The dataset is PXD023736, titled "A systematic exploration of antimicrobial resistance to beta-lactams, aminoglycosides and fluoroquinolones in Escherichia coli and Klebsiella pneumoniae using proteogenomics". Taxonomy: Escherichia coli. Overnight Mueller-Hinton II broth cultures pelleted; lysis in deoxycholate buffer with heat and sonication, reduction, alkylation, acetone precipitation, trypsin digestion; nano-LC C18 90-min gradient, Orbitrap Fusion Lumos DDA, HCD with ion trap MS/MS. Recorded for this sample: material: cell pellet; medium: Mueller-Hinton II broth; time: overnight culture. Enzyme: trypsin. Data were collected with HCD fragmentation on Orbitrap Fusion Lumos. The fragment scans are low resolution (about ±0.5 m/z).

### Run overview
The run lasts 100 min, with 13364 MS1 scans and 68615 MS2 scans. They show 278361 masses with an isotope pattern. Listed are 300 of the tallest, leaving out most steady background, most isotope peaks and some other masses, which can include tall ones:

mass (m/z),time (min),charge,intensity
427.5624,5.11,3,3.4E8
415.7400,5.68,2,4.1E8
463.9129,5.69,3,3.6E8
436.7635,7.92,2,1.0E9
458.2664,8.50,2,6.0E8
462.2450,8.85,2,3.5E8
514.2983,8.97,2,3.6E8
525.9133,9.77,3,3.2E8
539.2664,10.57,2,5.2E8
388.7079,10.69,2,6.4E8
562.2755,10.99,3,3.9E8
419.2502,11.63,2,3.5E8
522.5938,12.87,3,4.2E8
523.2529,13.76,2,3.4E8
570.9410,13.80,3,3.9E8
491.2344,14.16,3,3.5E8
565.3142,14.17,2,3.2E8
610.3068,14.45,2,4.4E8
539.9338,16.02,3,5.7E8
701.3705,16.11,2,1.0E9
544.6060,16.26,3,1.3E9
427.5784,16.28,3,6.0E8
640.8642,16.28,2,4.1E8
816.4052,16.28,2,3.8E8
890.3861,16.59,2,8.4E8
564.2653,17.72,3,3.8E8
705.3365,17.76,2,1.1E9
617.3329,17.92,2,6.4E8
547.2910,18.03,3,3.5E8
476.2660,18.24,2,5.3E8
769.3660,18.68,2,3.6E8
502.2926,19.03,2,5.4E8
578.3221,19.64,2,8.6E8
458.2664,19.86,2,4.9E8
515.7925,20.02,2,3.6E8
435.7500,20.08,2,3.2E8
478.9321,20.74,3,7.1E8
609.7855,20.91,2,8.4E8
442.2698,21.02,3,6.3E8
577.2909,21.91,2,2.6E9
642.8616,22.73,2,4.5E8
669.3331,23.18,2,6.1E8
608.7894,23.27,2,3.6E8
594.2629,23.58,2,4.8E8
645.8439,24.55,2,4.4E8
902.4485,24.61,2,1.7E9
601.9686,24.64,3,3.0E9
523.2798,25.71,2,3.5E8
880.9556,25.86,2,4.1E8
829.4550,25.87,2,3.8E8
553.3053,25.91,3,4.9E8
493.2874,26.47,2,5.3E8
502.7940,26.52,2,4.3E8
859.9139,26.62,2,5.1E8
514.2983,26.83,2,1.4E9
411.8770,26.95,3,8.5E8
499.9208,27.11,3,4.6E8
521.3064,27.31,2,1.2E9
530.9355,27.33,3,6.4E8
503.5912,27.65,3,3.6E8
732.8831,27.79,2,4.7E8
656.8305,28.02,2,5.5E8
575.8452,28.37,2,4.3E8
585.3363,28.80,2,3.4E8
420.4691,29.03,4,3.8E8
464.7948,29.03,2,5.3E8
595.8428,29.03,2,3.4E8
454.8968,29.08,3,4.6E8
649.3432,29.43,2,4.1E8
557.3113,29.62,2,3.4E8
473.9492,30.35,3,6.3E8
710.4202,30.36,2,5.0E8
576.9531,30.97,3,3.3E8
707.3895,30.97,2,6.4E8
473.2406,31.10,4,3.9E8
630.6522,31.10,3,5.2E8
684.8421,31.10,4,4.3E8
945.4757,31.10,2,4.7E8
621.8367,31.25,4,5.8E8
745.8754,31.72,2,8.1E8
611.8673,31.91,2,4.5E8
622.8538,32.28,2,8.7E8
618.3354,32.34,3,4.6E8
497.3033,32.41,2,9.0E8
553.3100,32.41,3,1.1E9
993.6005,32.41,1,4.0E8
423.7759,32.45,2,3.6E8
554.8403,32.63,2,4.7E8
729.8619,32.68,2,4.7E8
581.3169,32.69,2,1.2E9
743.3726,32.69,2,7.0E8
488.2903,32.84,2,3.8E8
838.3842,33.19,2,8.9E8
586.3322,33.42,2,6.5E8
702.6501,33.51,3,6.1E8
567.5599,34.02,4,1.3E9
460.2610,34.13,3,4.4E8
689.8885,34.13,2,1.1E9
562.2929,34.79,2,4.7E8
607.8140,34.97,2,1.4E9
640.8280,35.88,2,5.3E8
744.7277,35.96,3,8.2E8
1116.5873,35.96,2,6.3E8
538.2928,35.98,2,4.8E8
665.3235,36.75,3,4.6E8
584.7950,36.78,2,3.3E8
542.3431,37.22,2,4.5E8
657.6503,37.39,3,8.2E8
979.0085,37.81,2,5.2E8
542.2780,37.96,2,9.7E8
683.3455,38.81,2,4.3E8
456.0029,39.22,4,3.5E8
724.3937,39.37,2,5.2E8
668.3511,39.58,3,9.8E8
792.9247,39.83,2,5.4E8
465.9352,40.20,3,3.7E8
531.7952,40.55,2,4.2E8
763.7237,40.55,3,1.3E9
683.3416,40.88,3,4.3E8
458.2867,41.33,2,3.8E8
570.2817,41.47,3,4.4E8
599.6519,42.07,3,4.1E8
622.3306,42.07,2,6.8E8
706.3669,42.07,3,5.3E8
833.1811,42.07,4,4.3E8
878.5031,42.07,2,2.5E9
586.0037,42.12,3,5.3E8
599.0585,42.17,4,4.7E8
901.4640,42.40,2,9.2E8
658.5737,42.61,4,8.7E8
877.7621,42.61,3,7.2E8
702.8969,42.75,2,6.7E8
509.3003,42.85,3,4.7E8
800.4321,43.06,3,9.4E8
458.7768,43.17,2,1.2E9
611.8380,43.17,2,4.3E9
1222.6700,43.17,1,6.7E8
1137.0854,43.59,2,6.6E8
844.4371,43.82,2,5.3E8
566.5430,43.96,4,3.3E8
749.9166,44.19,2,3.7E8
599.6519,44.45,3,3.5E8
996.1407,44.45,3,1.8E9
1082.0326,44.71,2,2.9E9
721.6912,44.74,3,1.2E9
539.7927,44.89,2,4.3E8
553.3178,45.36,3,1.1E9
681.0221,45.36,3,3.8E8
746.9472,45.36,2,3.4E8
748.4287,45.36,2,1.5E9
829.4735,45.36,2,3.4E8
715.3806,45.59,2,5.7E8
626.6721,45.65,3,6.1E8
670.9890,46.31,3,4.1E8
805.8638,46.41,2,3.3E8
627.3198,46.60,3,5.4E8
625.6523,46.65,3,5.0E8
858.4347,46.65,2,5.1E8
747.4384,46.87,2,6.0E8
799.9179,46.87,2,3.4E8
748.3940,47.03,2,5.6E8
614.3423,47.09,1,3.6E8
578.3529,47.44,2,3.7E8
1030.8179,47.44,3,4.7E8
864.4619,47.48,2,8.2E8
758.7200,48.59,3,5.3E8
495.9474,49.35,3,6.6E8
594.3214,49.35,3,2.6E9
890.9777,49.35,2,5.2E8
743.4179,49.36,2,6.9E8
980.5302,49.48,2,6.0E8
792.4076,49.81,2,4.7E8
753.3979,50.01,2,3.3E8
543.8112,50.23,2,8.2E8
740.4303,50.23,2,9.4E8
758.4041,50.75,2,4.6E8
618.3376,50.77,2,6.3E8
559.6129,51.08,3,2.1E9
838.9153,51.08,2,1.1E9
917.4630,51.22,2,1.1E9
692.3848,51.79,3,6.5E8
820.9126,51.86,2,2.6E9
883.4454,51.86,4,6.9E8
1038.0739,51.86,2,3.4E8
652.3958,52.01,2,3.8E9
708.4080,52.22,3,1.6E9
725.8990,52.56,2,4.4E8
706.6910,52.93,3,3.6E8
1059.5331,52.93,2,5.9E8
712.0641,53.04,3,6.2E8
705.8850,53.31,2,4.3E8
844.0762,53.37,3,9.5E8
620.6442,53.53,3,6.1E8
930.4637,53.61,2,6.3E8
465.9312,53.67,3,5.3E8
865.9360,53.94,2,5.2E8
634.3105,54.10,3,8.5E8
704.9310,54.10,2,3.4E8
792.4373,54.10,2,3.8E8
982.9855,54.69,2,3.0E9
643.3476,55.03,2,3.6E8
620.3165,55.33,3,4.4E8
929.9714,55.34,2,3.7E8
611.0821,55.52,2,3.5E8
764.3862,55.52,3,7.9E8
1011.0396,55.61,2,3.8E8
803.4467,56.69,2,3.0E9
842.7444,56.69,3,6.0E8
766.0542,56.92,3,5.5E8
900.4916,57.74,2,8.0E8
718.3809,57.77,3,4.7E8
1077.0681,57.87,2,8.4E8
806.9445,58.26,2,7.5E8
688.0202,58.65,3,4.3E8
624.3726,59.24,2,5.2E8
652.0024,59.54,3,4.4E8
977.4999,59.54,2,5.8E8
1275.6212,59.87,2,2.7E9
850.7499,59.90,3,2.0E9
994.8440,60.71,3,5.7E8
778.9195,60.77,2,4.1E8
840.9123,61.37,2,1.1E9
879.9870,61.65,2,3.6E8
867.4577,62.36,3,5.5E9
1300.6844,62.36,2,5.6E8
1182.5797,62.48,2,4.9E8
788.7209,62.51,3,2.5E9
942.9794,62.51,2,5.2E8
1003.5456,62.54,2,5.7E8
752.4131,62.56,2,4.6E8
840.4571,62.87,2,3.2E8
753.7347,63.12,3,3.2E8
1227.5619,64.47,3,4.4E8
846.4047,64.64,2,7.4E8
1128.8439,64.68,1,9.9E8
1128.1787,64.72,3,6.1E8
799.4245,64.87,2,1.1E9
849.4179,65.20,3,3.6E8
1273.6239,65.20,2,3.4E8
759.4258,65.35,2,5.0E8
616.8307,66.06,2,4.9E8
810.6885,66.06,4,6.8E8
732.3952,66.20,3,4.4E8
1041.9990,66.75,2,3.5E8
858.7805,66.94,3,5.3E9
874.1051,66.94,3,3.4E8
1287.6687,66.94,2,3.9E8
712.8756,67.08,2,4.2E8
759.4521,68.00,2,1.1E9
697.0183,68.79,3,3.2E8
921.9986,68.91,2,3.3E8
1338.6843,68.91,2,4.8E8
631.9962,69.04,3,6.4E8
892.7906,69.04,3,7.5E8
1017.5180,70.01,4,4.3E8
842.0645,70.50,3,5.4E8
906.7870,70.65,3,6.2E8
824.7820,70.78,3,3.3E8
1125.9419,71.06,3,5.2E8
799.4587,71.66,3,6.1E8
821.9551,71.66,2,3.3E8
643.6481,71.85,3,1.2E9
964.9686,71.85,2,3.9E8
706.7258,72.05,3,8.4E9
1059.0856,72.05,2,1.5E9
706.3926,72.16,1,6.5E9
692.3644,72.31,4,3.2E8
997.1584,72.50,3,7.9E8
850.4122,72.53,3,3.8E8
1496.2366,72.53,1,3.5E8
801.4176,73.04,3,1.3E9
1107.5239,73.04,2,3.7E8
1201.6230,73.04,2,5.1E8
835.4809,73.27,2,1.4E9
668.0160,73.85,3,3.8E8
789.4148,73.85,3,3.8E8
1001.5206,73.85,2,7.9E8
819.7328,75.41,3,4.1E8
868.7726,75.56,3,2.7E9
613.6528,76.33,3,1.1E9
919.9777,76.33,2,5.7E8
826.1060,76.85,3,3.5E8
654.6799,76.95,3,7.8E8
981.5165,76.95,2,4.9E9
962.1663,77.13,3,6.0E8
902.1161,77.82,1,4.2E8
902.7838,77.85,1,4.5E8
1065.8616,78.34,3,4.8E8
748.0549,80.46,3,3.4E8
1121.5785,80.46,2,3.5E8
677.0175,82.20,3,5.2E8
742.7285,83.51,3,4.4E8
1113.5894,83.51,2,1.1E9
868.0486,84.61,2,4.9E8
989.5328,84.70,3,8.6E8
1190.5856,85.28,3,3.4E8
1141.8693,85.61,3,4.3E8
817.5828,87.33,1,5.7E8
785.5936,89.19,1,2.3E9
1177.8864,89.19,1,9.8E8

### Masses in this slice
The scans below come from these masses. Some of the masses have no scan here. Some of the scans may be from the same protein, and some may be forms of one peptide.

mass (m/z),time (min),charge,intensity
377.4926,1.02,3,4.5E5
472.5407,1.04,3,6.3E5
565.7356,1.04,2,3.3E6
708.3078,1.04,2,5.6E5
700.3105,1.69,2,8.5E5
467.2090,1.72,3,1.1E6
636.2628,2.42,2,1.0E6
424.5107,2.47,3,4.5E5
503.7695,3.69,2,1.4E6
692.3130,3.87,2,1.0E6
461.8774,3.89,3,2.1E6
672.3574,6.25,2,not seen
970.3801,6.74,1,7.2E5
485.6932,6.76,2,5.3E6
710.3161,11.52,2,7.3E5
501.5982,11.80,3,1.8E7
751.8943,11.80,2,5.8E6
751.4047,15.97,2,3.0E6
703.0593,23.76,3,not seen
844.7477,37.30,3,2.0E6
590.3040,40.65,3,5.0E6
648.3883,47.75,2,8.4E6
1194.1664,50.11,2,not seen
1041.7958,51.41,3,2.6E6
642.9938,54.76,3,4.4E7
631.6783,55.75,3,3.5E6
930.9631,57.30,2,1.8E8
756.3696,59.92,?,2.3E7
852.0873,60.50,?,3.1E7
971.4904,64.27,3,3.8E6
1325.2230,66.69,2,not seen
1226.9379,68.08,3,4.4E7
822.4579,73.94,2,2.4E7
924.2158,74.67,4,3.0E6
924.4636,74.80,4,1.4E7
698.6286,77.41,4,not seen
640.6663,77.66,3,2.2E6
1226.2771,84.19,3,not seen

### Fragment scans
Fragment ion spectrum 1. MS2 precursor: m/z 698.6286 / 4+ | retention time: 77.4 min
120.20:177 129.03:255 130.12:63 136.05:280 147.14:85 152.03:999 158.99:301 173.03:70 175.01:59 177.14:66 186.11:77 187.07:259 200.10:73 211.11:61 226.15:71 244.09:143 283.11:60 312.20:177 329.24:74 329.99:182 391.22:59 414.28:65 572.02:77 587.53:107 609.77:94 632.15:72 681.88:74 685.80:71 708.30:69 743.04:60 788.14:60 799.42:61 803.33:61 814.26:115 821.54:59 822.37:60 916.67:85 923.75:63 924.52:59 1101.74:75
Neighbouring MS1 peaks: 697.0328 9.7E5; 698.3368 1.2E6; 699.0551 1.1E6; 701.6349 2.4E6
Annotated peaks: y_1 +K 147.14, y_5 587.53, y_7 +TD 803.33, y_8 +I 916.67, y_16(2+) 821.54, b_2 +DA 187.07, b_3 +G 244.09, b_4 +F 391.22, y_1-H2O 129.03, b_3-H2O 226.15, a_2 158.99, immonium F 120.20
Sequence: DAGFQAFADKVLDAAVAGKITDVEVLK - 99%
Protein: Elongation factor Ts (tsf, P0A6P3)

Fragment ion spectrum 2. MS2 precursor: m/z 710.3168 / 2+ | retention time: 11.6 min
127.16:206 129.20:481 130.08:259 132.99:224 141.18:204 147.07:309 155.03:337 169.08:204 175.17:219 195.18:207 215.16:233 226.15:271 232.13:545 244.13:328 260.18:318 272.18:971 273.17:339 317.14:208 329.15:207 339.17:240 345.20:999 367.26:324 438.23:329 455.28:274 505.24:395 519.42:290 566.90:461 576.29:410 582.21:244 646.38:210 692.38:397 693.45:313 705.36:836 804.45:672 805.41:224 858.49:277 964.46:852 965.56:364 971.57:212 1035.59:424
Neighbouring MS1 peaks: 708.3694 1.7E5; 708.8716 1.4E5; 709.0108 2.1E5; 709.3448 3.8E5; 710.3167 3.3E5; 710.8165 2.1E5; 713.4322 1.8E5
Annotated peaks: y_1 +K 147.07, y_3 +PT 345.20, y_4 +C[Carbamidomethyl] 505.24, y_5 +A 576.29, y_6 +E 705.36, y_7 +V 804.45, y_8 +C[Carbamidomethyl] 964.46, y_9 +A 1035.59, y_10(2+) +P 566.90, y_1-H2O 129.20, b_4-H2O 367.26, b_5-H2O 438.23, a_3 260.18, y_7+i 805.41, y_8+i 965.56
Sequence: ETGPAC[Carbamidomethyl]VEAC[Carbamidomethyl]PTK - 98%
Protein: Putative electron transport protein YsaA (ysaA, P56256)

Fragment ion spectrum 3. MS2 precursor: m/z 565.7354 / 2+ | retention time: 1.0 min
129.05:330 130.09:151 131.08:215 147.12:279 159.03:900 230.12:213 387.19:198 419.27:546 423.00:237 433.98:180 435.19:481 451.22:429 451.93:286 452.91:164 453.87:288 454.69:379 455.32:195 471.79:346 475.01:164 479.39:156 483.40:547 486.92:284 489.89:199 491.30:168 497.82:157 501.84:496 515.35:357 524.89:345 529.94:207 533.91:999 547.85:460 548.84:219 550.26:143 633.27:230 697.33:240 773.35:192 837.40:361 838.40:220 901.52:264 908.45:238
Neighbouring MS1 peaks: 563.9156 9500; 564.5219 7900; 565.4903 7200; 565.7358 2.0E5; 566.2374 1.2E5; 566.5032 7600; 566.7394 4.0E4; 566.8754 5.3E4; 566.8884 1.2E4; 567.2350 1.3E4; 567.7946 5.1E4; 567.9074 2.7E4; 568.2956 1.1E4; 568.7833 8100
Annotated peaks: y_1 +K 147.12, y_3 +C[Carbamidomethyl]K 435.19, y_4 +D 550.26, y_5 +M[Oxidation] 697.33, y_6(2+) +M[Oxidation] 423.00, y_7 +G 901.52, y_7(2+) 451.22, y_8(2+) +A 486.92, y_9(2+) +G 515.35, b_2 +TG 159.03, b_3 +A 230.12, b_5 +GM[Oxidation] 433.98, y_1-H2O 129.05, a_2 131.08
Sequence: TGAGM[Oxidation]M[Oxidation]DC[Carbamidomethyl]KK - 99%
Protein: Elongation factor Ts (tsf, P0A6P3)

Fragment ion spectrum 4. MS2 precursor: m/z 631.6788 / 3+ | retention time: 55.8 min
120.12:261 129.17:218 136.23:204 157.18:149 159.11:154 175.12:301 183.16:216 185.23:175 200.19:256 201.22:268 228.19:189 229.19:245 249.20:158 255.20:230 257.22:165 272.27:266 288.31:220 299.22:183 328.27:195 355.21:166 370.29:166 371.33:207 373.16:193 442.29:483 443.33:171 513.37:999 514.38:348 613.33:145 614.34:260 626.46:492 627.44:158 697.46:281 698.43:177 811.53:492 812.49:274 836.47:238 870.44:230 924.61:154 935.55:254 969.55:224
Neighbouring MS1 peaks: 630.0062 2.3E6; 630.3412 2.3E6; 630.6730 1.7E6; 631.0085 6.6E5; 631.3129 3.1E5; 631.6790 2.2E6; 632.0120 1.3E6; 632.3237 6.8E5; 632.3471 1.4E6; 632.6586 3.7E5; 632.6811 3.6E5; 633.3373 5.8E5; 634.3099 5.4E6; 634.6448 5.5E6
Annotated peaks: y_1 +R 175.12, y_2 +P 272.27, y_3 +V 371.33, y_4 +A 442.29, y_5 +A 513.37, y_6 +L 626.46, y_7 +A 697.46, y_8 +N 811.53, y_9 +L 924.61, b_2 +AQ 200.19, b_3 +G 257.22, b_4 +I 370.29, b_6 +QD 613.33, b_8 +EQ 870.44, b_9 +V 969.55, y_1-H2O 157.18, y_2-NH3 255.20, b_2-NH3 183.16, a_3 229.19, y_4+i 443.33, y_5+i 514.38, y_6+i 627.44, y_8+i 812.49
Sequence: AQGIQDEQVLNALAAVPR - 99%
Protein: Protein-L-isoaspartate O-methyltransferase (pcm, P0A7A6)

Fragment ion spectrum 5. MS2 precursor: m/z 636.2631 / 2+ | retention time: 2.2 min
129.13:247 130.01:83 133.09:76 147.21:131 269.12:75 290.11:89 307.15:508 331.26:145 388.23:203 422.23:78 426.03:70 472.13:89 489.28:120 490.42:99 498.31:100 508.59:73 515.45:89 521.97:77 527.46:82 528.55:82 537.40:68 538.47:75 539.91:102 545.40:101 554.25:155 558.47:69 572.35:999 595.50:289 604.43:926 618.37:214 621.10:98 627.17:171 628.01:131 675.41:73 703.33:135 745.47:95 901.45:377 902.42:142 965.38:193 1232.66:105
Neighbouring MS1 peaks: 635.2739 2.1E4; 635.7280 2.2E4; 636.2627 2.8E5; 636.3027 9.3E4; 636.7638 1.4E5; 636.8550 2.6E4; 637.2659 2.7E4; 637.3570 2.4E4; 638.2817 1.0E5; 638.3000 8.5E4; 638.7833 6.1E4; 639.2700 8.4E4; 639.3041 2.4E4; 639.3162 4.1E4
Annotated peaks: y_1 +K 147.21, y_2 +C[Carbamidomethyl] 307.15, y_3 +D 422.23, b_6 572.35, b_7 +M 703.33, b_9 +M[Oxidation]D 965.38, y_1-H2O 129.13, y_2-NH3 290.11, b_2-NH3 269.12, b_5-NH3 498.31, b_6-H2O 554.25, a_7 675.41, prec-H2O(2+) 627.17
Sequence: ERTGAGMM[Oxidation]DC[Carbamidomethyl]K - 95%
Protein: Elongation factor Ts (tsf, P0A6P3)

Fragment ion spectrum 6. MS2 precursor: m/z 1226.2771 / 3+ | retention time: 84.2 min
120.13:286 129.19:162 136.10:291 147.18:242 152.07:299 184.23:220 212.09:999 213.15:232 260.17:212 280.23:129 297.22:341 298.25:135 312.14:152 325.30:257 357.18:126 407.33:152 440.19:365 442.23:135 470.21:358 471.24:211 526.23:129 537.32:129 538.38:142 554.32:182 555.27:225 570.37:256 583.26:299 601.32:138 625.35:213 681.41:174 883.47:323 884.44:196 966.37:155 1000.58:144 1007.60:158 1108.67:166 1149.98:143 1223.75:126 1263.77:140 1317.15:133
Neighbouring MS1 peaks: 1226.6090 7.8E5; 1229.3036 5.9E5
Annotated peaks: y_1 +K 147.18, y_2 +I 260.17, y_3 +F 407.33, y_4 +Y 570.37, y_8 1007.60, y_9 +T 1108.67, y_10 +D 1223.75, b_4 470.21, b_5 +I 583.26, b_8 +DNA 883.47, y_1-H2O 129.19, b_21-H2O(2+) 1149.98, a_4 or b_8(2+) 442.23, a_5 or y_9(2+) 555.27, immonium F 120.13, immonium Y 136.10, b_8+i 884.44
Sequence: [Gln->pyro-Glu]-QFPNIDNAYMELGTNRADAVLHDTPNILYFIK - 90%
Protein: Glutamine-binding periplasmic protein (glnH, P0AEQ5)

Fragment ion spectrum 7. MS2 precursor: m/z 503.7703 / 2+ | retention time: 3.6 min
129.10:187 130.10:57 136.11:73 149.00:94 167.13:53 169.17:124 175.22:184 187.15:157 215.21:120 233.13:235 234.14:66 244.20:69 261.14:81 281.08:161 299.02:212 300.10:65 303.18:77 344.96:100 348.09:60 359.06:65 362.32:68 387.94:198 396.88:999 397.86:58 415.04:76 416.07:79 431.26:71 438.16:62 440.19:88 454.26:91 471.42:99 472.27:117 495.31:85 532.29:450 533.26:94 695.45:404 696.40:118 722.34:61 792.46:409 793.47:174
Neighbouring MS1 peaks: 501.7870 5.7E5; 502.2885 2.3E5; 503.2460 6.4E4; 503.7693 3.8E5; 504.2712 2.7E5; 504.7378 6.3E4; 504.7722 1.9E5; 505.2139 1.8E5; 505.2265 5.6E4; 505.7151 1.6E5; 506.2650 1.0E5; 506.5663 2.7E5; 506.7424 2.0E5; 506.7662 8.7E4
Annotated peaks: y_1 +R 175.22, y_2 +K 303.18, y_3 +Q 431.26, y_4 +T 532.29, y_5 +Y 695.45, y_6 +P 792.46, y_6(2+) 396.88, y_7(2+) +D 454.26, b_2 +VD 215.21, y_6-H2O(2+) 387.94, a_2 187.15, immonium Y 136.11, y_4+i 533.26, y_5+i 696.40, y_6+i 793.47
Sequence: VDPYTQKR - 99%
Protein: Uncharacterized protein YaeR (yaeR, P52096)

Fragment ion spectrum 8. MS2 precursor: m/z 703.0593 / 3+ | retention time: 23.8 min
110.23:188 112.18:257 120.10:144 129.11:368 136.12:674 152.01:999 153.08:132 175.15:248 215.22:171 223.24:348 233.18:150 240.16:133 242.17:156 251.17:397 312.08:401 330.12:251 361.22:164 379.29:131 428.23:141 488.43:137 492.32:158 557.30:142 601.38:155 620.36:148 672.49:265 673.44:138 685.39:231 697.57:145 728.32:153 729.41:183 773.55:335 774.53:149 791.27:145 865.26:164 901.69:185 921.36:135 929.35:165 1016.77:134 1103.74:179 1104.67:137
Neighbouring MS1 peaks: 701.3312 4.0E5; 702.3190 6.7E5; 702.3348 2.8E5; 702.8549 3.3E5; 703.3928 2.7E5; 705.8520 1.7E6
Annotated peaks: y_1 +R 175.15, y_4 +TVI 488.43, y_5 +L 601.38, y_6 +A 672.49, y_7 +T 773.55, y_9 +DK 1016.77, y_10 +S 1103.74, y_15(2+) 865.26, y_16(2+) +Q 929.35, b_2 +HL 251.17, b_3 +Q 379.29, b_4 +L 492.32, b_5 +Q 620.36, b_2-H2O 233.18, b_3-H2O 361.22, a_2 223.24, y_8 or b_16-H2O(2+) 901.69, y_6+i 673.44, y_7+i 774.53, y_10+i 1104.67
Sequence: HLQLQQQQSDKTALTVIR - 99%
Protein: Regulatory ATPase RavA (ravA, P31473)

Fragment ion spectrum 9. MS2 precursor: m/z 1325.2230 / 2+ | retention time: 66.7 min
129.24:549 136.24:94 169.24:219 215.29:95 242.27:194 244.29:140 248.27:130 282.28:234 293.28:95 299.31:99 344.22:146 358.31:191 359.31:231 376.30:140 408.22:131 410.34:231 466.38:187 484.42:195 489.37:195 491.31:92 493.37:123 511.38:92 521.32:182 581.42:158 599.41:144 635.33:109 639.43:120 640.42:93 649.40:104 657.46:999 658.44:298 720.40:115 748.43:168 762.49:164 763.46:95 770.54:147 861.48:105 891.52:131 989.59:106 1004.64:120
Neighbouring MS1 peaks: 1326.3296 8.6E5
Annotated peaks: y_2 +TK 248.27, y_3 +Q 376.30, y_4 +L 489.37, y_6 +PA 657.46, y_7 +I 770.54, b_4 484.42, b_5 +D 599.41, b_6 +Y 762.49, b_7 +E 891.52, b_8 +L 1004.64, y_1-H2O 129.24, y_3-H2O 358.31, y_3-NH3 359.31, y_6-H2O 639.43, b_4-H2O 466.38, b_5-H2O 581.42, a_2 215.29, immonium Y 136.24, y_6+i 658.44, b_6+i 763.46
Sequence: ELKLDYELKPMDFSGIIPALQTK - 90%
Protein: Glutamine-binding periplasmic protein (glnH, P0AEQ5)

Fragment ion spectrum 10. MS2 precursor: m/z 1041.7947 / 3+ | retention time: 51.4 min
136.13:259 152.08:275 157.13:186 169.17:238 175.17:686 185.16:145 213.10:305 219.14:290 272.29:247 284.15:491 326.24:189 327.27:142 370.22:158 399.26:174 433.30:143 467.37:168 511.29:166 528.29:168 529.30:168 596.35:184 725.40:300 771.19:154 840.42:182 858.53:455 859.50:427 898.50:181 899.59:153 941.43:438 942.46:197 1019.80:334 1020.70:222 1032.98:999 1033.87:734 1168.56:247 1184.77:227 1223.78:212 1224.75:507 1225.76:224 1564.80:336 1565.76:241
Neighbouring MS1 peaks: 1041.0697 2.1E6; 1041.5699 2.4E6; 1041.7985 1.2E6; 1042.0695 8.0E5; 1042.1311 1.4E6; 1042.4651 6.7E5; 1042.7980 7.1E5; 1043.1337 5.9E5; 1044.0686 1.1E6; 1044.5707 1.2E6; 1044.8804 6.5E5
Annotated peaks: y_1 +R 175.17, y_3 +YE 467.37, y_4 +E 596.35, y_5 +E 725.40, y_6 +D 840.42, y_7 +T 941.43, y_9 +QV 1168.56, y_13 1564.80, b_2 +SM 219.14, b_4 +LT 433.30, y_1-H2O 157.13, immonium Y 136.13, y_7+i 942.46, y_13+i 1565.76
Sequence: SMLTSQQDENDNPVPDALQVTDEEYER - 90%
Protein: Regulatory ATPase RavA (ravA, P31473)

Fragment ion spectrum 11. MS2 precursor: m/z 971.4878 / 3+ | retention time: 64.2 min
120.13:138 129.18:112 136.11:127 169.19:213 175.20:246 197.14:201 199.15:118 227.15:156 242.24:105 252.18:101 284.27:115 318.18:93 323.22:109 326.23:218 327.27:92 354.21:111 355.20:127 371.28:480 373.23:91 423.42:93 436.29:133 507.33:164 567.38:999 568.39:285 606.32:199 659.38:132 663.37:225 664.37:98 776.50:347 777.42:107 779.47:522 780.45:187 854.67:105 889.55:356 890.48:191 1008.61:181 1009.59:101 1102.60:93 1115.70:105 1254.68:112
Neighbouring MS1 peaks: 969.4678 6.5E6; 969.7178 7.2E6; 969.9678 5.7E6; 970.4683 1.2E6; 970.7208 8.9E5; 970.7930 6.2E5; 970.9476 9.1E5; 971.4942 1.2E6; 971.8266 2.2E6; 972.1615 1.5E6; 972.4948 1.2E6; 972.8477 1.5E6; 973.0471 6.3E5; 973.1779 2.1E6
Annotated peaks: y_1 +R 175.20, y_3 +PV 371.28, y_5 +PV 567.38, y_5(2+) 284.27, y_7 +PD 779.47, y_10 +GGD 1008.61, y_12 +DM 1254.68, b_2 +HN 252.18, b_3 +A 323.22, b_4 +I 436.29, b_5 +A 507.33, b_6 +V 606.32, b_7 +G 663.37, b_8 +I 776.50, b_9 +L 889.55, b_11 +PE 1115.70, y_3-NH3 354.21, immonium F 120.13, y_5+i 568.39, b_8+i 777.42, y_7+i 780.45, b_9+i 890.48, y_10+i 1009.59
Sequence: HNAIAVGILPEPVEFADMGGDPDPVPVR - 99%
Protein: PTS suar transporter subunit IIA (Z4875, A0A9Q6ZHG7)

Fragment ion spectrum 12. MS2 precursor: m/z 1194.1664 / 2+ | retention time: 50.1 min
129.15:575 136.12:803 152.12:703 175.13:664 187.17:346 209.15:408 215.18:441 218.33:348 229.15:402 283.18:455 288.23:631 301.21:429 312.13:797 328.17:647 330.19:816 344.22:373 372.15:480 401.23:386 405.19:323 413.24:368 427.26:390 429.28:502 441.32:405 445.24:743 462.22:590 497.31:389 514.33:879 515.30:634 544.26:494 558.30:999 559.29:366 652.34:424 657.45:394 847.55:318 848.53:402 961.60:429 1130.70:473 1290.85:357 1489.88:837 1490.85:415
Annotated peaks: y_2 +AK 218.33, y_11 1290.85, y_13 +AQ 1489.88, b_2 +IT 215.18, b_3 +D 330.19, b_4 +V 429.28, b_5 +E 558.30, b_6 +V 657.45, y_1-H2O 129.15, b_3-H2O 312.13, a_2 187.17, a_4 401.23, b_5+i 559.29, y_13+i 1490.85
Sequence: ITDVEVLKAQFEEERVALVAK - 90%
Protein: Elongation factor Ts (tsf, P0A6P3)

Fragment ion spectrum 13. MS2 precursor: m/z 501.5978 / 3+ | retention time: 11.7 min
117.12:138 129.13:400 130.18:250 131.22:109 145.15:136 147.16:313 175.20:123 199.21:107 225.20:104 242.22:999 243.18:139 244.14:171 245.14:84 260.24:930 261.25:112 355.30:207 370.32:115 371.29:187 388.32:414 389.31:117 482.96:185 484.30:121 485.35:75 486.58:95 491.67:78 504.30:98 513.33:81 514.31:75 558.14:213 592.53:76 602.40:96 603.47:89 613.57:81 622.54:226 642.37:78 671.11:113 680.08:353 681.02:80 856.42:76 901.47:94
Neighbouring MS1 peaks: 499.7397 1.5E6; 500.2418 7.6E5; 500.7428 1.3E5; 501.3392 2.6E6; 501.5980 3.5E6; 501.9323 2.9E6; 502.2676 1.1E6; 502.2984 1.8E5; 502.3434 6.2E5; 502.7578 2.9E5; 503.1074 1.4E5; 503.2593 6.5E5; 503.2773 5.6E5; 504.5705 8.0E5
Annotated peaks: y_1 +K 147.16, y_2 +L 260.24, y_4 +GA 388.32, y_6 +VN[Deamidated] 602.40, y_10(2+) 558.14, y_12(2+) +DE 680.08, y_13(3+) +S 482.96, b_2 +GS 145.15, b_8 901.47, y_1-H2O 129.13, y_2-H2O 242.22, y_4-H2O 370.32, y_4-NH3 371.29, y_12-H2O(2+) 671.11, b_5-H2O 484.30, b_9-H2O(2+) 491.67, a_2 117.12, b_12-H2O(2+) or y_11-H2O(2+) 613.57, y_11(2+) or b_12(2+) 622.54, y_4+i 389.31
Sequence: GSDELRDKVN[Deamidated]GALK - 90%
Protein: Glutamine-binding periplasmic protein (glnH, P0AEQ5)

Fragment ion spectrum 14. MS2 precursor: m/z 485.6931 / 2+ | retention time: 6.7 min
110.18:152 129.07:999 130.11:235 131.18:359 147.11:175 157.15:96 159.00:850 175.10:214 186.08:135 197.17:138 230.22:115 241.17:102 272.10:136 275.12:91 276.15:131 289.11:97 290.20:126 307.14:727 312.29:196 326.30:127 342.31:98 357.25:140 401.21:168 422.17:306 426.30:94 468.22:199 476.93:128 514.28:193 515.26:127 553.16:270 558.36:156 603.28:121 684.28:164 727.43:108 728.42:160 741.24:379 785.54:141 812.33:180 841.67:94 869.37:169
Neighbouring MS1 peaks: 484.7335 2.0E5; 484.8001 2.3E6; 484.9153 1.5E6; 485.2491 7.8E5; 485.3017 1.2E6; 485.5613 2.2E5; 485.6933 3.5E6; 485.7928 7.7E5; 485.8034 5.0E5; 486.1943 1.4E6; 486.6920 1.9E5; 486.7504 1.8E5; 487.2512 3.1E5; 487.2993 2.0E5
Relative to scan 3, this peptide measures about 160.08 Da lighter. The peaks in common include scan 3's b_2, b_3 and y_1. Moved by the same mass: that scan's y_7 to 741.24 (y_6 here).
Annotated peaks: y_1 +K 147.11, y_2 +C[Carbamidomethyl] 307.14, y_3 +D 422.17, y_4 +M 553.16, y_5 +M 684.28, y_6 +G 741.24, y_7 +A 812.33, y_8 +G 869.37, b_2 +TG 159.00, b_3 +A 230.22, y_1-H2O 129.07, y_2-H2O 289.11, a_2 131.18, prec-H2O(2+) 476.93
Sequence: TGAGMMDC[Carbamidomethyl]K - 99%
Protein: Elongation factor Ts (tsf, P0A6P3)

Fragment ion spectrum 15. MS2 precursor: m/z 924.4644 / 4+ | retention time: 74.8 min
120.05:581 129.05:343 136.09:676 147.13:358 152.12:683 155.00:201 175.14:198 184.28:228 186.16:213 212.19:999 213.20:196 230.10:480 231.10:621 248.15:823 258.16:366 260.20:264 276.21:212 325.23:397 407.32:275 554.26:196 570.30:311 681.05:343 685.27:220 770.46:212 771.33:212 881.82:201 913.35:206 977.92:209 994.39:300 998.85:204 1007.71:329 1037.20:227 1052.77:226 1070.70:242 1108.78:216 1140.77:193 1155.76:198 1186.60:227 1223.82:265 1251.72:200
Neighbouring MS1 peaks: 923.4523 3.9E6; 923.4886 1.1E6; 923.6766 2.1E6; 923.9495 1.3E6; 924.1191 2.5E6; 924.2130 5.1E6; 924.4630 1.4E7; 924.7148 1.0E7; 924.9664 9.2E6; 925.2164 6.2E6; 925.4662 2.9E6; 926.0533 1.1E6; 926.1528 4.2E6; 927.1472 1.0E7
Annotated peaks: y_1 +K 147.13, y_2 +I 260.20, y_3 +F 407.32, y_4 +Y 570.30, y_8 1007.71, y_9 +T 1108.78, y_10 +D 1223.82, y_11(2+) +H 681.05, y_21(2+) 1186.60, b_2 +QF 276.21, y_1-H2O 129.05, b_2-H2O 258.16, b_19-H2O(2+) 1052.77, a_2 248.15, immonium F 120.05, immonium Y 136.09
Sequence: QFPNIDNAYMELGTNRADAVLHDTPNILYFIK with an M+1 precursor - 15%; else QFPNIDNAYMELGTN[Deamidated]RADAVLHDTPNILYFIK - 10%
Protein: Glutamine-binding periplasmic protein (glnH, P0AEQ5), if the peptide is right

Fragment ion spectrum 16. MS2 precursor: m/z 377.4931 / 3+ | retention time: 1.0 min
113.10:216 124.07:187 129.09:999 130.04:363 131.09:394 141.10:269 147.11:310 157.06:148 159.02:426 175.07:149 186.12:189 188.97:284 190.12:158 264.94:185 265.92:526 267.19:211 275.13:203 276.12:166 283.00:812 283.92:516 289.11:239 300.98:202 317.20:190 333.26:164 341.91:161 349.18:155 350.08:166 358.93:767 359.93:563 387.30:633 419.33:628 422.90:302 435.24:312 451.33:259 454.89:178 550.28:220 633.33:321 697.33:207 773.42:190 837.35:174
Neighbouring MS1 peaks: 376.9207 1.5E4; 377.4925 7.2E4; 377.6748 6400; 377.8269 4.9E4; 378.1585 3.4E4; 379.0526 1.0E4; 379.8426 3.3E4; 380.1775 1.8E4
Same neutral mass as scan 3, in a different charge state and at about the same time. Shared peaks include that scan's b_2, y_1, y_3, y_4, y_5, y_6(2+) and y_7(2+).
Annotated peaks: y_1 +K 147.11, y_2 +K 275.13, y_3 +C[Carbamidomethyl] 435.24, y_4 +D 550.28, y_5 +M[Oxidation] 697.33, y_5(2+) 349.18, y_6(2+) +M[Oxidation] 422.90, y_7(2+) +G 451.33, b_2 +TG 159.02, y_1-H2O 129.09, b_2-H2O 141.10, a_2 131.09
Sequence: TGAGM[Oxidation]M[Oxidation]DC[Carbamidomethyl]KK - 99%
Protein: Elongation factor Ts (tsf, P0A6P3)

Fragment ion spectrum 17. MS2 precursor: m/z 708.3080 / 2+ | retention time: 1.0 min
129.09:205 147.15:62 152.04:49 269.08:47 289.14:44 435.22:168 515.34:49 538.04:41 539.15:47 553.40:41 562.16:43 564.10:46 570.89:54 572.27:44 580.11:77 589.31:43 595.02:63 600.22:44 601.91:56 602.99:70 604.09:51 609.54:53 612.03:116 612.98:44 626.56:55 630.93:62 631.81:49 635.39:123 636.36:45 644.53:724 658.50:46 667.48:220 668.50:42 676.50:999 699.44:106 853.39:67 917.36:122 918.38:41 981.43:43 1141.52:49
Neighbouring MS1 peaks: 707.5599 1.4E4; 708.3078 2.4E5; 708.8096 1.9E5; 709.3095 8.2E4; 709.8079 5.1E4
Against scan 3, this peptide measures about 285.15 Da heavier. Recurring here: that scan's y_1 and y_3. Moved by the same mass: scan 3's b_3 to 515.34 (b_5 here).
Annotated peaks: y_1 +K 147.15, y_3 +C[Carbamidomethyl]K 435.22, b_5 515.34, b_6 +G 572.27, b_9 +M[Oxidation]M[Oxidation]D 981.43, b_10 +C[Carbamidomethyl] 1141.52, y_1-H2O 129.09, b_2-NH3 269.08, prec-H2O(2+) 699.44
Sequence: ERTGAGM[Oxidation]M[Oxidation]DC[Carbamidomethyl]KK - 90%
Protein: Elongation factor Ts (tsf, P0A6P3)

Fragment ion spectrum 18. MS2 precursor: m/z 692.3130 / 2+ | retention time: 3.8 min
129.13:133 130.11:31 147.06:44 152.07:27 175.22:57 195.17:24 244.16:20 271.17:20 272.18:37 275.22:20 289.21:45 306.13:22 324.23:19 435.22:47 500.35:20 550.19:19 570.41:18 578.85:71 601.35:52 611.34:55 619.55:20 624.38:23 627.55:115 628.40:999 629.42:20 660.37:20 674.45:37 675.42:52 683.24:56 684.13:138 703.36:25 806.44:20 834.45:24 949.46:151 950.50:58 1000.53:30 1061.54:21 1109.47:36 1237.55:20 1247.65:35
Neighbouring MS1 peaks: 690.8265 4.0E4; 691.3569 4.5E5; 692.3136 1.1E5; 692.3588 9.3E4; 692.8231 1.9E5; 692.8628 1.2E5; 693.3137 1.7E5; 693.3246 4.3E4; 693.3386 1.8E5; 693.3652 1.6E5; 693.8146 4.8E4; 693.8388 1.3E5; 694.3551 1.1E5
Relative to scan 17, the neutral mass is about 31.99 Da lighter. Recurring here: that scan's y_1. Shifted by that mass: scan 17's b_9 to 949.46, b_10 to 1109.47.
Annotated peaks: y_1 +K 147.06, y_2 +K 275.22, y_11(2+) 627.55, b_7 703.36, b_8 +M 834.45, b_9 +D 949.46, b_10 +C[Carbamidomethyl] 1109.47, y_1-H2O 129.13, a_7 675.42, a_8 806.44, prec-NH3(2+) 684.13, b_9+i 950.50
Sequence: ERTGAGMMDC[Carbamidomethyl]KK - 99%
Protein: Elongation factor Ts (tsf, P0A6P3)

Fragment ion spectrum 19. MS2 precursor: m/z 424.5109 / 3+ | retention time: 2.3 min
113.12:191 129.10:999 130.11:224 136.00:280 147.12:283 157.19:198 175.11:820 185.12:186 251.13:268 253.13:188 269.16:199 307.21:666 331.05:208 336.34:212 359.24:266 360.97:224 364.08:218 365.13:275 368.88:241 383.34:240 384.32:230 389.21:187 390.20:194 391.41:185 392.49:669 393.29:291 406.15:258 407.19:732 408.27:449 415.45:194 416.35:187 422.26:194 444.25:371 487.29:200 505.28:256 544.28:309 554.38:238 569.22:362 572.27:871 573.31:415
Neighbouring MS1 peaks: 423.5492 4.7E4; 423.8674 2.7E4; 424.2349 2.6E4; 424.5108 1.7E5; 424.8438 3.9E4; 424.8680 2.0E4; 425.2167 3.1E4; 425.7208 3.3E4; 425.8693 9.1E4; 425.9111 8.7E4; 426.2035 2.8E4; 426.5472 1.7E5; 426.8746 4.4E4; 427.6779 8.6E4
The same neutral mass as scan 5, at another charge and at about the same time. Recurring here: that scan's y_1, y_2 and y_3.
Annotated peaks: y_1 +K 147.12, y_2 +C[Carbamidomethyl] 307.21, y_3 +D 422.26, y_4 +M[Oxidation] 569.22, b_4 444.25, y_1-H2O 129.10, b_2-NH3 269.16, a_3 359.24
Sequence: ERTGAGMM[Oxidation]DC[Carbamidomethyl]K - 95%
Protein: Elongation factor Ts (tsf, P0A6P3)

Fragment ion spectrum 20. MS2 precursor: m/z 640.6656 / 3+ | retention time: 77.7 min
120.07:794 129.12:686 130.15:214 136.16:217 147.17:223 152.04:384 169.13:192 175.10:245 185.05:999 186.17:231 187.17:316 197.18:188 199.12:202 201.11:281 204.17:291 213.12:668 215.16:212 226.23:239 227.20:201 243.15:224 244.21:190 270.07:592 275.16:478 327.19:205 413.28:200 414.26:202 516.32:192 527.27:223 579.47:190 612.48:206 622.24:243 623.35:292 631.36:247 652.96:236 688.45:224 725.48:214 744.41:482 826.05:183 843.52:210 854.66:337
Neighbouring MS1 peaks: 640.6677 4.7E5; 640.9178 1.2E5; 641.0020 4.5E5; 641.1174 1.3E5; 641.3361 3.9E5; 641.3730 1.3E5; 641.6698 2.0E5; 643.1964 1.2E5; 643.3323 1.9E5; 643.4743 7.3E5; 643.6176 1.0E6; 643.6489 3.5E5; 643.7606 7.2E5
Annotated peaks: y_1 +K 147.17, y_2 +G 204.17, y_3 +A 275.16, y_6 +AAV 516.32, y_7 +D 631.36, y_8 +L 744.41, y_9 +V 843.52, y_12(2+) +ADK 579.47, y_13(2+) +F 652.96, y_14(2+) +A 688.45, y_16(2+) +FQ 826.05, y_17(2+) +G 854.66, b_2 +[Delta:H(2)C(2)]-DA 213.12, b_3 +G 270.07, y_1-H2O 129.12, y_9-H2O(2+) 413.28, b_5-H2O 527.27, a_2 185.05, immonium F 120.07
Sequence: [Delta:H(2)C(2)]-DAGFQAFADKVLDAAVAGK - 85%
Protein: Elongation factor Ts (tsf, P0A6P3)

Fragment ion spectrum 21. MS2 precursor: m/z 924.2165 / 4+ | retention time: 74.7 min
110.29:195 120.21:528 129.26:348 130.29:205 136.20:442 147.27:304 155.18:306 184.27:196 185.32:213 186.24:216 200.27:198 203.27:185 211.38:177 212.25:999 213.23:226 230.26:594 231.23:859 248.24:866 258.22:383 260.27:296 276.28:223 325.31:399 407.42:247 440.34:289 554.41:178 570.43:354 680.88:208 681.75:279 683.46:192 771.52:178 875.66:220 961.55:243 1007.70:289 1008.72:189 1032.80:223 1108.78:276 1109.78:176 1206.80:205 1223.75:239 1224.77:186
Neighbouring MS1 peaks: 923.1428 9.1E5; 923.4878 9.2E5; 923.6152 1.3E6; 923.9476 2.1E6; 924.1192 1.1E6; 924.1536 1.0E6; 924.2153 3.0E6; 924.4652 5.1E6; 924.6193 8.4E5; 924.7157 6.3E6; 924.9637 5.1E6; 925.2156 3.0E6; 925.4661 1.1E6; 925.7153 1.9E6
Compared with scan 6, the neutral mass is about 17.03 Da heavier. The peaks in common include scan 6's y_1, y_2, y_3, y_4, y_8, y_9 and y_10.
Annotated peaks: y_1 +K 147.27, y_2 +I 260.27, y_3 +F 407.42, y_4 +Y 570.43, y_5 +L 683.46, y_8 +PNI 1007.70, y_9 +T 1108.78, y_10 +D 1223.75, b_2 +QF 276.28, y_1-H2O 129.26, y_10-NH3 1206.80, b_2-H2O 258.22, a_2 248.24, immonium H 110.29, immonium F 120.21, immonium Y 136.20, y_8+i 1008.72, y_9+i 1109.78, y_10+i 1224.77
Sequence: QFPNIDNAYMELGTNRADAVLHDTPNILYFIK - 90%
Protein: Glutamine-binding periplasmic protein (glnH, P0AEQ5)

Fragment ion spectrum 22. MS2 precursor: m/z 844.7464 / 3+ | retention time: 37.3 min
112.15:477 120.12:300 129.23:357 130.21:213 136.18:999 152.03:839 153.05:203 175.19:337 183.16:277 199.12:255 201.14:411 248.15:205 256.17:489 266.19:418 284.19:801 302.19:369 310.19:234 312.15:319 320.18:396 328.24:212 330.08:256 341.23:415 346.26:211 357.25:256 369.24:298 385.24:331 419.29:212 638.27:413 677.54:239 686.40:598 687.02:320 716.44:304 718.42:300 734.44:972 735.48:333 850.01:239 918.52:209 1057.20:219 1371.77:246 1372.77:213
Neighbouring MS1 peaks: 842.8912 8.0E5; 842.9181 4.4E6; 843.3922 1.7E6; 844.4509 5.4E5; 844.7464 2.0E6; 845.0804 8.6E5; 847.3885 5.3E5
Annotated peaks: y_2 +HK 284.19, y_6 734.44, y_8 +AI 918.52, y_11(2+) +PC[Carbamidomethyl]V 638.27, y_12 +P 1371.77, y_12(2+) 686.40, y_15(2+) +PTE 850.01, b_2 +EA 201.14, b_3 +T 302.19, y_1-H2O 129.23, y_2-H2O 266.19, b_2-H2O 183.16, immonium Y 136.18, y_6+i 735.48, y_12+i 1372.77
Sequence: EATYPTGLPTEPPC[Carbamidomethyl]VAIPHTDHK with an M+1 precursor - 90%
Protein: PTS suar transporter subunit IIA (Z4875, A0A9Q6ZHG7)

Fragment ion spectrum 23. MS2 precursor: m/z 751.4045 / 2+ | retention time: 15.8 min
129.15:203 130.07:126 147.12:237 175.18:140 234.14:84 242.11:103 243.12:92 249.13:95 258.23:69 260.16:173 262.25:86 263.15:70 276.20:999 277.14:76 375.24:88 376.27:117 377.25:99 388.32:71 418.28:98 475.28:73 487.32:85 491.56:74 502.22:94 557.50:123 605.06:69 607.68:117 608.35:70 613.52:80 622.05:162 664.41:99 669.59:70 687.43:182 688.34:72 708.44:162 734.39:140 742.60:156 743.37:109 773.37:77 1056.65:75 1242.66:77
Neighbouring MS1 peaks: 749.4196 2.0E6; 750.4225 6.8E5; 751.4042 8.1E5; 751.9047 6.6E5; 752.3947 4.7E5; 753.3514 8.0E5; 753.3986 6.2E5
Annotated peaks: y_1 +K 147.12, y_4 +GAL 388.32, y_10(2+) 557.50, b_7 773.37, y_1-H2O 129.15, b_3-H2O 242.11, y_2 or b_3 260.16, b_5 or y_5 502.22, y_11(2+) or b_12(2+) 622.05, prec-H2O(2+) 742.60
Sequence: GSDELRDKVNGALK - 90%
Protein: Glutamine-binding periplasmic protein (glnH, P0AEQ5)

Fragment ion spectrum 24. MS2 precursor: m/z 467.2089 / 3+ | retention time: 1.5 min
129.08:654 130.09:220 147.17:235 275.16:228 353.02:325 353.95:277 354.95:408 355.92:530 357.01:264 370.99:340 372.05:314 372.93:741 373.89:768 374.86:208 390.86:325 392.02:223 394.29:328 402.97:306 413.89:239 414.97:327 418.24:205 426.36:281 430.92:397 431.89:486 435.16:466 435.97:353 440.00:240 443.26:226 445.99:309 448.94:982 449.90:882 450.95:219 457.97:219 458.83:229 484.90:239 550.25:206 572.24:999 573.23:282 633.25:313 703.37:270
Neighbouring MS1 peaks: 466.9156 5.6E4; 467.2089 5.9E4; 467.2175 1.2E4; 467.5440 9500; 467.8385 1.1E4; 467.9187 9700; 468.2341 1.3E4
Relative to scan 17, this peptide measures about 16.00 Da lighter. Shared peaks include that scan's b_6, y_1 and y_3.
Annotated peaks: y_1 +K 147.17, y_2 +K 275.16, y_3 +C[Carbamidomethyl] 435.16, y_4 +D 550.25, y_6(2+) +MM[Oxidation] 414.97, y_7(2+) +G 443.26, b_6 572.24, b_7 +M 703.37, y_1-H2O 129.08, y_3-NH3 or y_11-H2O(3+) 418.24, b_6+i 573.23
Sequence: ERTGAGMM[Oxidation]DC[Carbamidomethyl]KK - 85%; else ERTGAGM[Oxidation]MDC[Carbamidomethyl]KK - 15%
Protein: Elongation factor Ts (tsf, P0A6P3)

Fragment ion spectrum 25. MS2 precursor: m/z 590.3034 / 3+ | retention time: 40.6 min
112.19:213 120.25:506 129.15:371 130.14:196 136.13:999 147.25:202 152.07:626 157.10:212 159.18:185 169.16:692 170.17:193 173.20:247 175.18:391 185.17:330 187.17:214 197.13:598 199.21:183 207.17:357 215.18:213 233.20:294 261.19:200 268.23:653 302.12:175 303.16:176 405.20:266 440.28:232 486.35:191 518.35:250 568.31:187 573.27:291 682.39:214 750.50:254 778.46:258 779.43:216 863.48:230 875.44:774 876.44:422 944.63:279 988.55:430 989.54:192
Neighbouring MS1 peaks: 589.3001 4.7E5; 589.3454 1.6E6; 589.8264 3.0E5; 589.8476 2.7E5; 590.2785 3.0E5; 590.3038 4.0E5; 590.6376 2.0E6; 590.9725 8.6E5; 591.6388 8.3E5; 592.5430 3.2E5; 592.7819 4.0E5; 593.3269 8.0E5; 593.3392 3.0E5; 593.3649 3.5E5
Annotated peaks: y_1 +R 175.18, y_3 +GA 303.16, y_3(2+) 152.07, y_4 +H 440.28, y_5 +Q 568.31, y_8 +GSY 875.44, y_9 +L 988.55, b_2 +[Delta:H(2)C(2)]-VA 197.13, b_3 +A 268.23, b_7 682.39, y_1-H2O 157.10, a_2 169.16, immonium Y 136.13, y_8+i 876.44, y_9+i 989.54
Sequence: [Delta:H(2)C(2)]-VAALEGDVLGSYQHGAR - 90%
Protein: Elongation factor Ts (tsf, P0A6P3)

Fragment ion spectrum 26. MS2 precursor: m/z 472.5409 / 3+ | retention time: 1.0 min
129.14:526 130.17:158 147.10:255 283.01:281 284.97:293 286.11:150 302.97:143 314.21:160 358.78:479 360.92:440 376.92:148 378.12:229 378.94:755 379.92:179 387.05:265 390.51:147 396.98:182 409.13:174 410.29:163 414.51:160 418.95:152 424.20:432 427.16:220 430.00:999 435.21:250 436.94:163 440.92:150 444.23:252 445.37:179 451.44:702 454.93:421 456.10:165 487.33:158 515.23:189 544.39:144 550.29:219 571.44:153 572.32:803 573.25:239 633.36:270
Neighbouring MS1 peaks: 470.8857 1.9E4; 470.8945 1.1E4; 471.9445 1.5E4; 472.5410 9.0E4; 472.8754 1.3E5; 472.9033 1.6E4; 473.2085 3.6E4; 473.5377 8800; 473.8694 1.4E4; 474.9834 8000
The same neutral mass as scan 17, at another charge and at about the same time. Recurring here: scan 17's b_6, y_1 and y_3.
Annotated peaks: y_1 +K 147.10, y_3 +C[Carbamidomethyl]K 435.21, y_4 +D 550.29, y_7(2+) +GM[Oxidation]M[Oxidation] 451.44, b_4 444.23, b_6 +AG 572.32, b_10(2+) 571.44, y_1-H2O 129.14, b_4-NH3 427.16, b_5 or y_9(2+) 515.23, b_6+i 573.25
Sequence: ERTGAGM[Oxidation]M[Oxidation]DC[Carbamidomethyl]KK - 99%
Protein: Elongation factor Ts (tsf, P0A6P3)

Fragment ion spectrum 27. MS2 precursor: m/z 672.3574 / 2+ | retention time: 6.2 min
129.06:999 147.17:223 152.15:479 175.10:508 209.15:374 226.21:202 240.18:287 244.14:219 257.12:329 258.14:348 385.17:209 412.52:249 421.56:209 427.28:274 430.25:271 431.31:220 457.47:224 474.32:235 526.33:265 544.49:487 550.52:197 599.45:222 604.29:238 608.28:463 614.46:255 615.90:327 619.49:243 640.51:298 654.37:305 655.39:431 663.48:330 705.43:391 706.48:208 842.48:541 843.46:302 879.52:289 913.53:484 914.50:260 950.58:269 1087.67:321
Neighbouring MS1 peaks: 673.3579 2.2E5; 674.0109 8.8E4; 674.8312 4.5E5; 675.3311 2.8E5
Annotated peaks: y_1 +K 147.17, y_5 619.49, y_7 +LF 879.52, y_8 +A 950.58, y_9 +H 1087.67, y_9(2+) 544.49, y_10(2+) +Q 608.28, b_2 +KQ 257.12, y_3-H2O 385.17, b_2-NH3 240.18, b_10(2+) or y_10-H2O(2+) 599.45, prec-H2O(2+) 663.48
Sequence: KQHALFSEQQK - 99%
Protein: Regulatory ATPase RavA (ravA, P31473)

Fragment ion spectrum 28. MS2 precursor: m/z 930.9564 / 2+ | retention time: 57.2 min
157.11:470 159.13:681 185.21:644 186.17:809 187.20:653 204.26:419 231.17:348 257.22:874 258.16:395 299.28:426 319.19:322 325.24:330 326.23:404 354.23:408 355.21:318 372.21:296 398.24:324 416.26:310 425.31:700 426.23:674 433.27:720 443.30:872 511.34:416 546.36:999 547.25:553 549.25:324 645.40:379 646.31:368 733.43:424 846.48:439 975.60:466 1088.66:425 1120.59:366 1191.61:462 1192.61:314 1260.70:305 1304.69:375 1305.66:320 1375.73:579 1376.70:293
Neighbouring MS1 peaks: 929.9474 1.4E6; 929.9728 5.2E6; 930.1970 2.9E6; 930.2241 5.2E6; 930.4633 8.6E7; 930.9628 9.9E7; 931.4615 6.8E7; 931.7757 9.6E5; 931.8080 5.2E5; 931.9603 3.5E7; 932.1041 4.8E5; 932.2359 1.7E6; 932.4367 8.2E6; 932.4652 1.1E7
Annotated peaks: -
Sequence: no confident match

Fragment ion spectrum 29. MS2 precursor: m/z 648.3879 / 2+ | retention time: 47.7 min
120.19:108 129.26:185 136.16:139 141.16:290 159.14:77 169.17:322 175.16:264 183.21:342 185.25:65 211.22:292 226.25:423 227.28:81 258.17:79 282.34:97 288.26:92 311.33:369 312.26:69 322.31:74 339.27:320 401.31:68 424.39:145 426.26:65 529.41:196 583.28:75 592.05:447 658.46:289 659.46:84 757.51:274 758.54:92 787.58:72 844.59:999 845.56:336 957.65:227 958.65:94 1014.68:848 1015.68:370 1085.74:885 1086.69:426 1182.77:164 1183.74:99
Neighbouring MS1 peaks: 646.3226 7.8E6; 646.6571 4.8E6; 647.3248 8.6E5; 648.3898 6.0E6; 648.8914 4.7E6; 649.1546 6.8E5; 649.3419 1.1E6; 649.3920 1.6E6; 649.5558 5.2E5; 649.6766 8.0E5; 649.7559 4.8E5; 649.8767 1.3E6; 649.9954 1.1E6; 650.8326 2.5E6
Annotated peaks: y_1 +R 175.16, y_2 +I 288.26, y_3 +I 401.31, y_4 +Q 529.41, y_5 +E 658.46, y_6 +V 757.51, y_7 +S 844.59, y_8 +L 957.65, y_9 +G 1014.68, y_10 +A 1085.74, y_11 +P 1182.77, y_11(2+) 592.05, b_2 +LP 211.22, b_3 +A 282.34, b_4 +G 339.27, b_4-NH3 322.31, a_2 183.21, a_4 311.33, a_5 424.39, y_5+i 659.46, y_6+i 758.54, y_7+i 845.56, y_8+i 958.65, y_9+i 1015.68, y_10+i 1086.69, y_11+i 1183.74
Sequence: LPAGLSVEQIIR - 99%
Protein: PTS suar transporter subunit IIA (Z4875, A0A9Q6ZHG7)

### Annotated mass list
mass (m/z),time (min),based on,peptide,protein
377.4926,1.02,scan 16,TGAGM[Oxidation]M[Oxidation]DC[Carbamidomethyl]KK,tsf
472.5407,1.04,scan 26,ERTGAGM[Oxidation]M[Oxidation]DC[Carbamidomethyl]KK,tsf
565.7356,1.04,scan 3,TGAGM[Oxidation]M[Oxidation]DC[Carbamidomethyl]KK,tsf
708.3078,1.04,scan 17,ERTGAGM[Oxidation]M[Oxidation]DC[Carbamidomethyl]KK,tsf
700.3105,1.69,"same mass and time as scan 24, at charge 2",ERTGAGMM[Oxidation]DC[Carbamidomethyl]KK (site uncertain),tsf
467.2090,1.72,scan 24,ERTGAGMM[Oxidation]DC[Carbamidomethyl]KK (site uncertain),tsf
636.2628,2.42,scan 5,ERTGAGMM[Oxidation]DC[Carbamidomethyl]K,tsf
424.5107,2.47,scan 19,ERTGAGMM[Oxidation]DC[Carbamidomethyl]K,tsf
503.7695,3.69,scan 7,VDPYTQKR,yaeR
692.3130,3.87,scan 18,ERTGAGMMDC[Carbamidomethyl]KK,tsf
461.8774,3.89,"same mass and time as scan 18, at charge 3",ERTGAGMMDC[Carbamidomethyl]KK,tsf
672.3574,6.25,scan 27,KQHALFSEQQK,ravA
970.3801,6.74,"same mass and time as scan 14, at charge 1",TGAGMMDC[Carbamidomethyl]K,tsf
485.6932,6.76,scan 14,TGAGMMDC[Carbamidomethyl]K,tsf
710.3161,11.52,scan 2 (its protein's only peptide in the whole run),ETGPAC[Carbamidomethyl]VEAC[Carbamidomethyl]PTK,ysaA (rests on one peptide)
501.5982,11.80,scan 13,GSDELRDKVN[Deamidated]GALK,glnH
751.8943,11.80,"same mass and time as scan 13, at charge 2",GSDELRDKVN[Deamidated]GALK,glnH
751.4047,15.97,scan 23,GSDELRDKVNGALK,glnH
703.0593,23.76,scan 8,HLQLQQQQSDKTALTVIR,ravA
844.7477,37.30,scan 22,EATYPTGLPTEPPC[Carbamidomethyl]VAIPHTDHK with an M+1 precursor,PTS suar transporter subunit IIA (A0A9Q6ZHG7)
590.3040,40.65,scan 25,[Delta:H(2)C(2)]-VAALEGDVLGSYQHGAR,tsf
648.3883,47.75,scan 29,LPAGLSVEQIIR,PTS suar transporter subunit IIA (A0A9Q6ZHG7)
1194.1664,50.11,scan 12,ITDVEVLKAQFEEERVALVAK,tsf
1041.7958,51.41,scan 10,SMLTSQQDENDNPVPDALQVTDEEYER,ravA
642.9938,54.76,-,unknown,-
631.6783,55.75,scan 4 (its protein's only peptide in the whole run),AQGIQDEQVLNALAAVPR,pcm (rests on one peptide)
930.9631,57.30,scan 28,unknown,-
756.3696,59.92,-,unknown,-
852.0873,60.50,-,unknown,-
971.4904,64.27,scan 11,HNAIAVGILPEPVEFADMGGDPDPVPVR,PTS suar transporter subunit IIA (A0A9Q6ZHG7)
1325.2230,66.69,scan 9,ELKLDYELKPMDFSGIIPALQTK,glnH
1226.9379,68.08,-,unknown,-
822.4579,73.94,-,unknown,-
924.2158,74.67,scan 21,QFPNIDNAYMELGTNRADAVLHDTPNILYFIK,glnH
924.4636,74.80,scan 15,QFPNIDNAYMELGTNRADAVLHDTPNILYFIK with an M+1 precursor (only a guess),"glnH, if the peptide is right"
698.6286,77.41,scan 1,DAGFQAFADKVLDAAVAGKITDVEVLK,tsf
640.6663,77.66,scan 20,[Delta:H(2)C(2)]-DAGFQAFADKVLDAAVAGK,tsf
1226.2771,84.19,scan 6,[Gln->pyro-Glu]-QFPNIDNAYMELGTNRADAVLHDTPNILYFIK,glnH

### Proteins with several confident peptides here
- Scans 1, 3, 5, 12, 14, 16, 17, 18, 19, 20, 24, 25 and 26: 8 peptides of Elongation factor Ts (tsf, P0A6P3). These scans cover residues 14-25, 86-125 and 135-151 of its 283 residues.
- Scans 6, 9, 13, 21 and 23: 3 peptides of Glutamine-binding periplasmic protein (glnH, P0AEQ5). These scans cover residues 60-82, 157-188 and 214-227 of its 248 residues. Scan 15 may belong here too.
- Scans 8, 10 and 27: 3 peptides of Regulatory ATPase RavA (ravA, P31473). These scans cover residues 188-214, 323-340 and 459-469 of its 498 residues.
- Scans 11, 22 and 29: 3 peptides of PTS suar transporter subunit IIA (Z4875, A0A9Q6ZHG7). These scans cover residues 14-25, 49-71 and 75-102 of its 157 residues.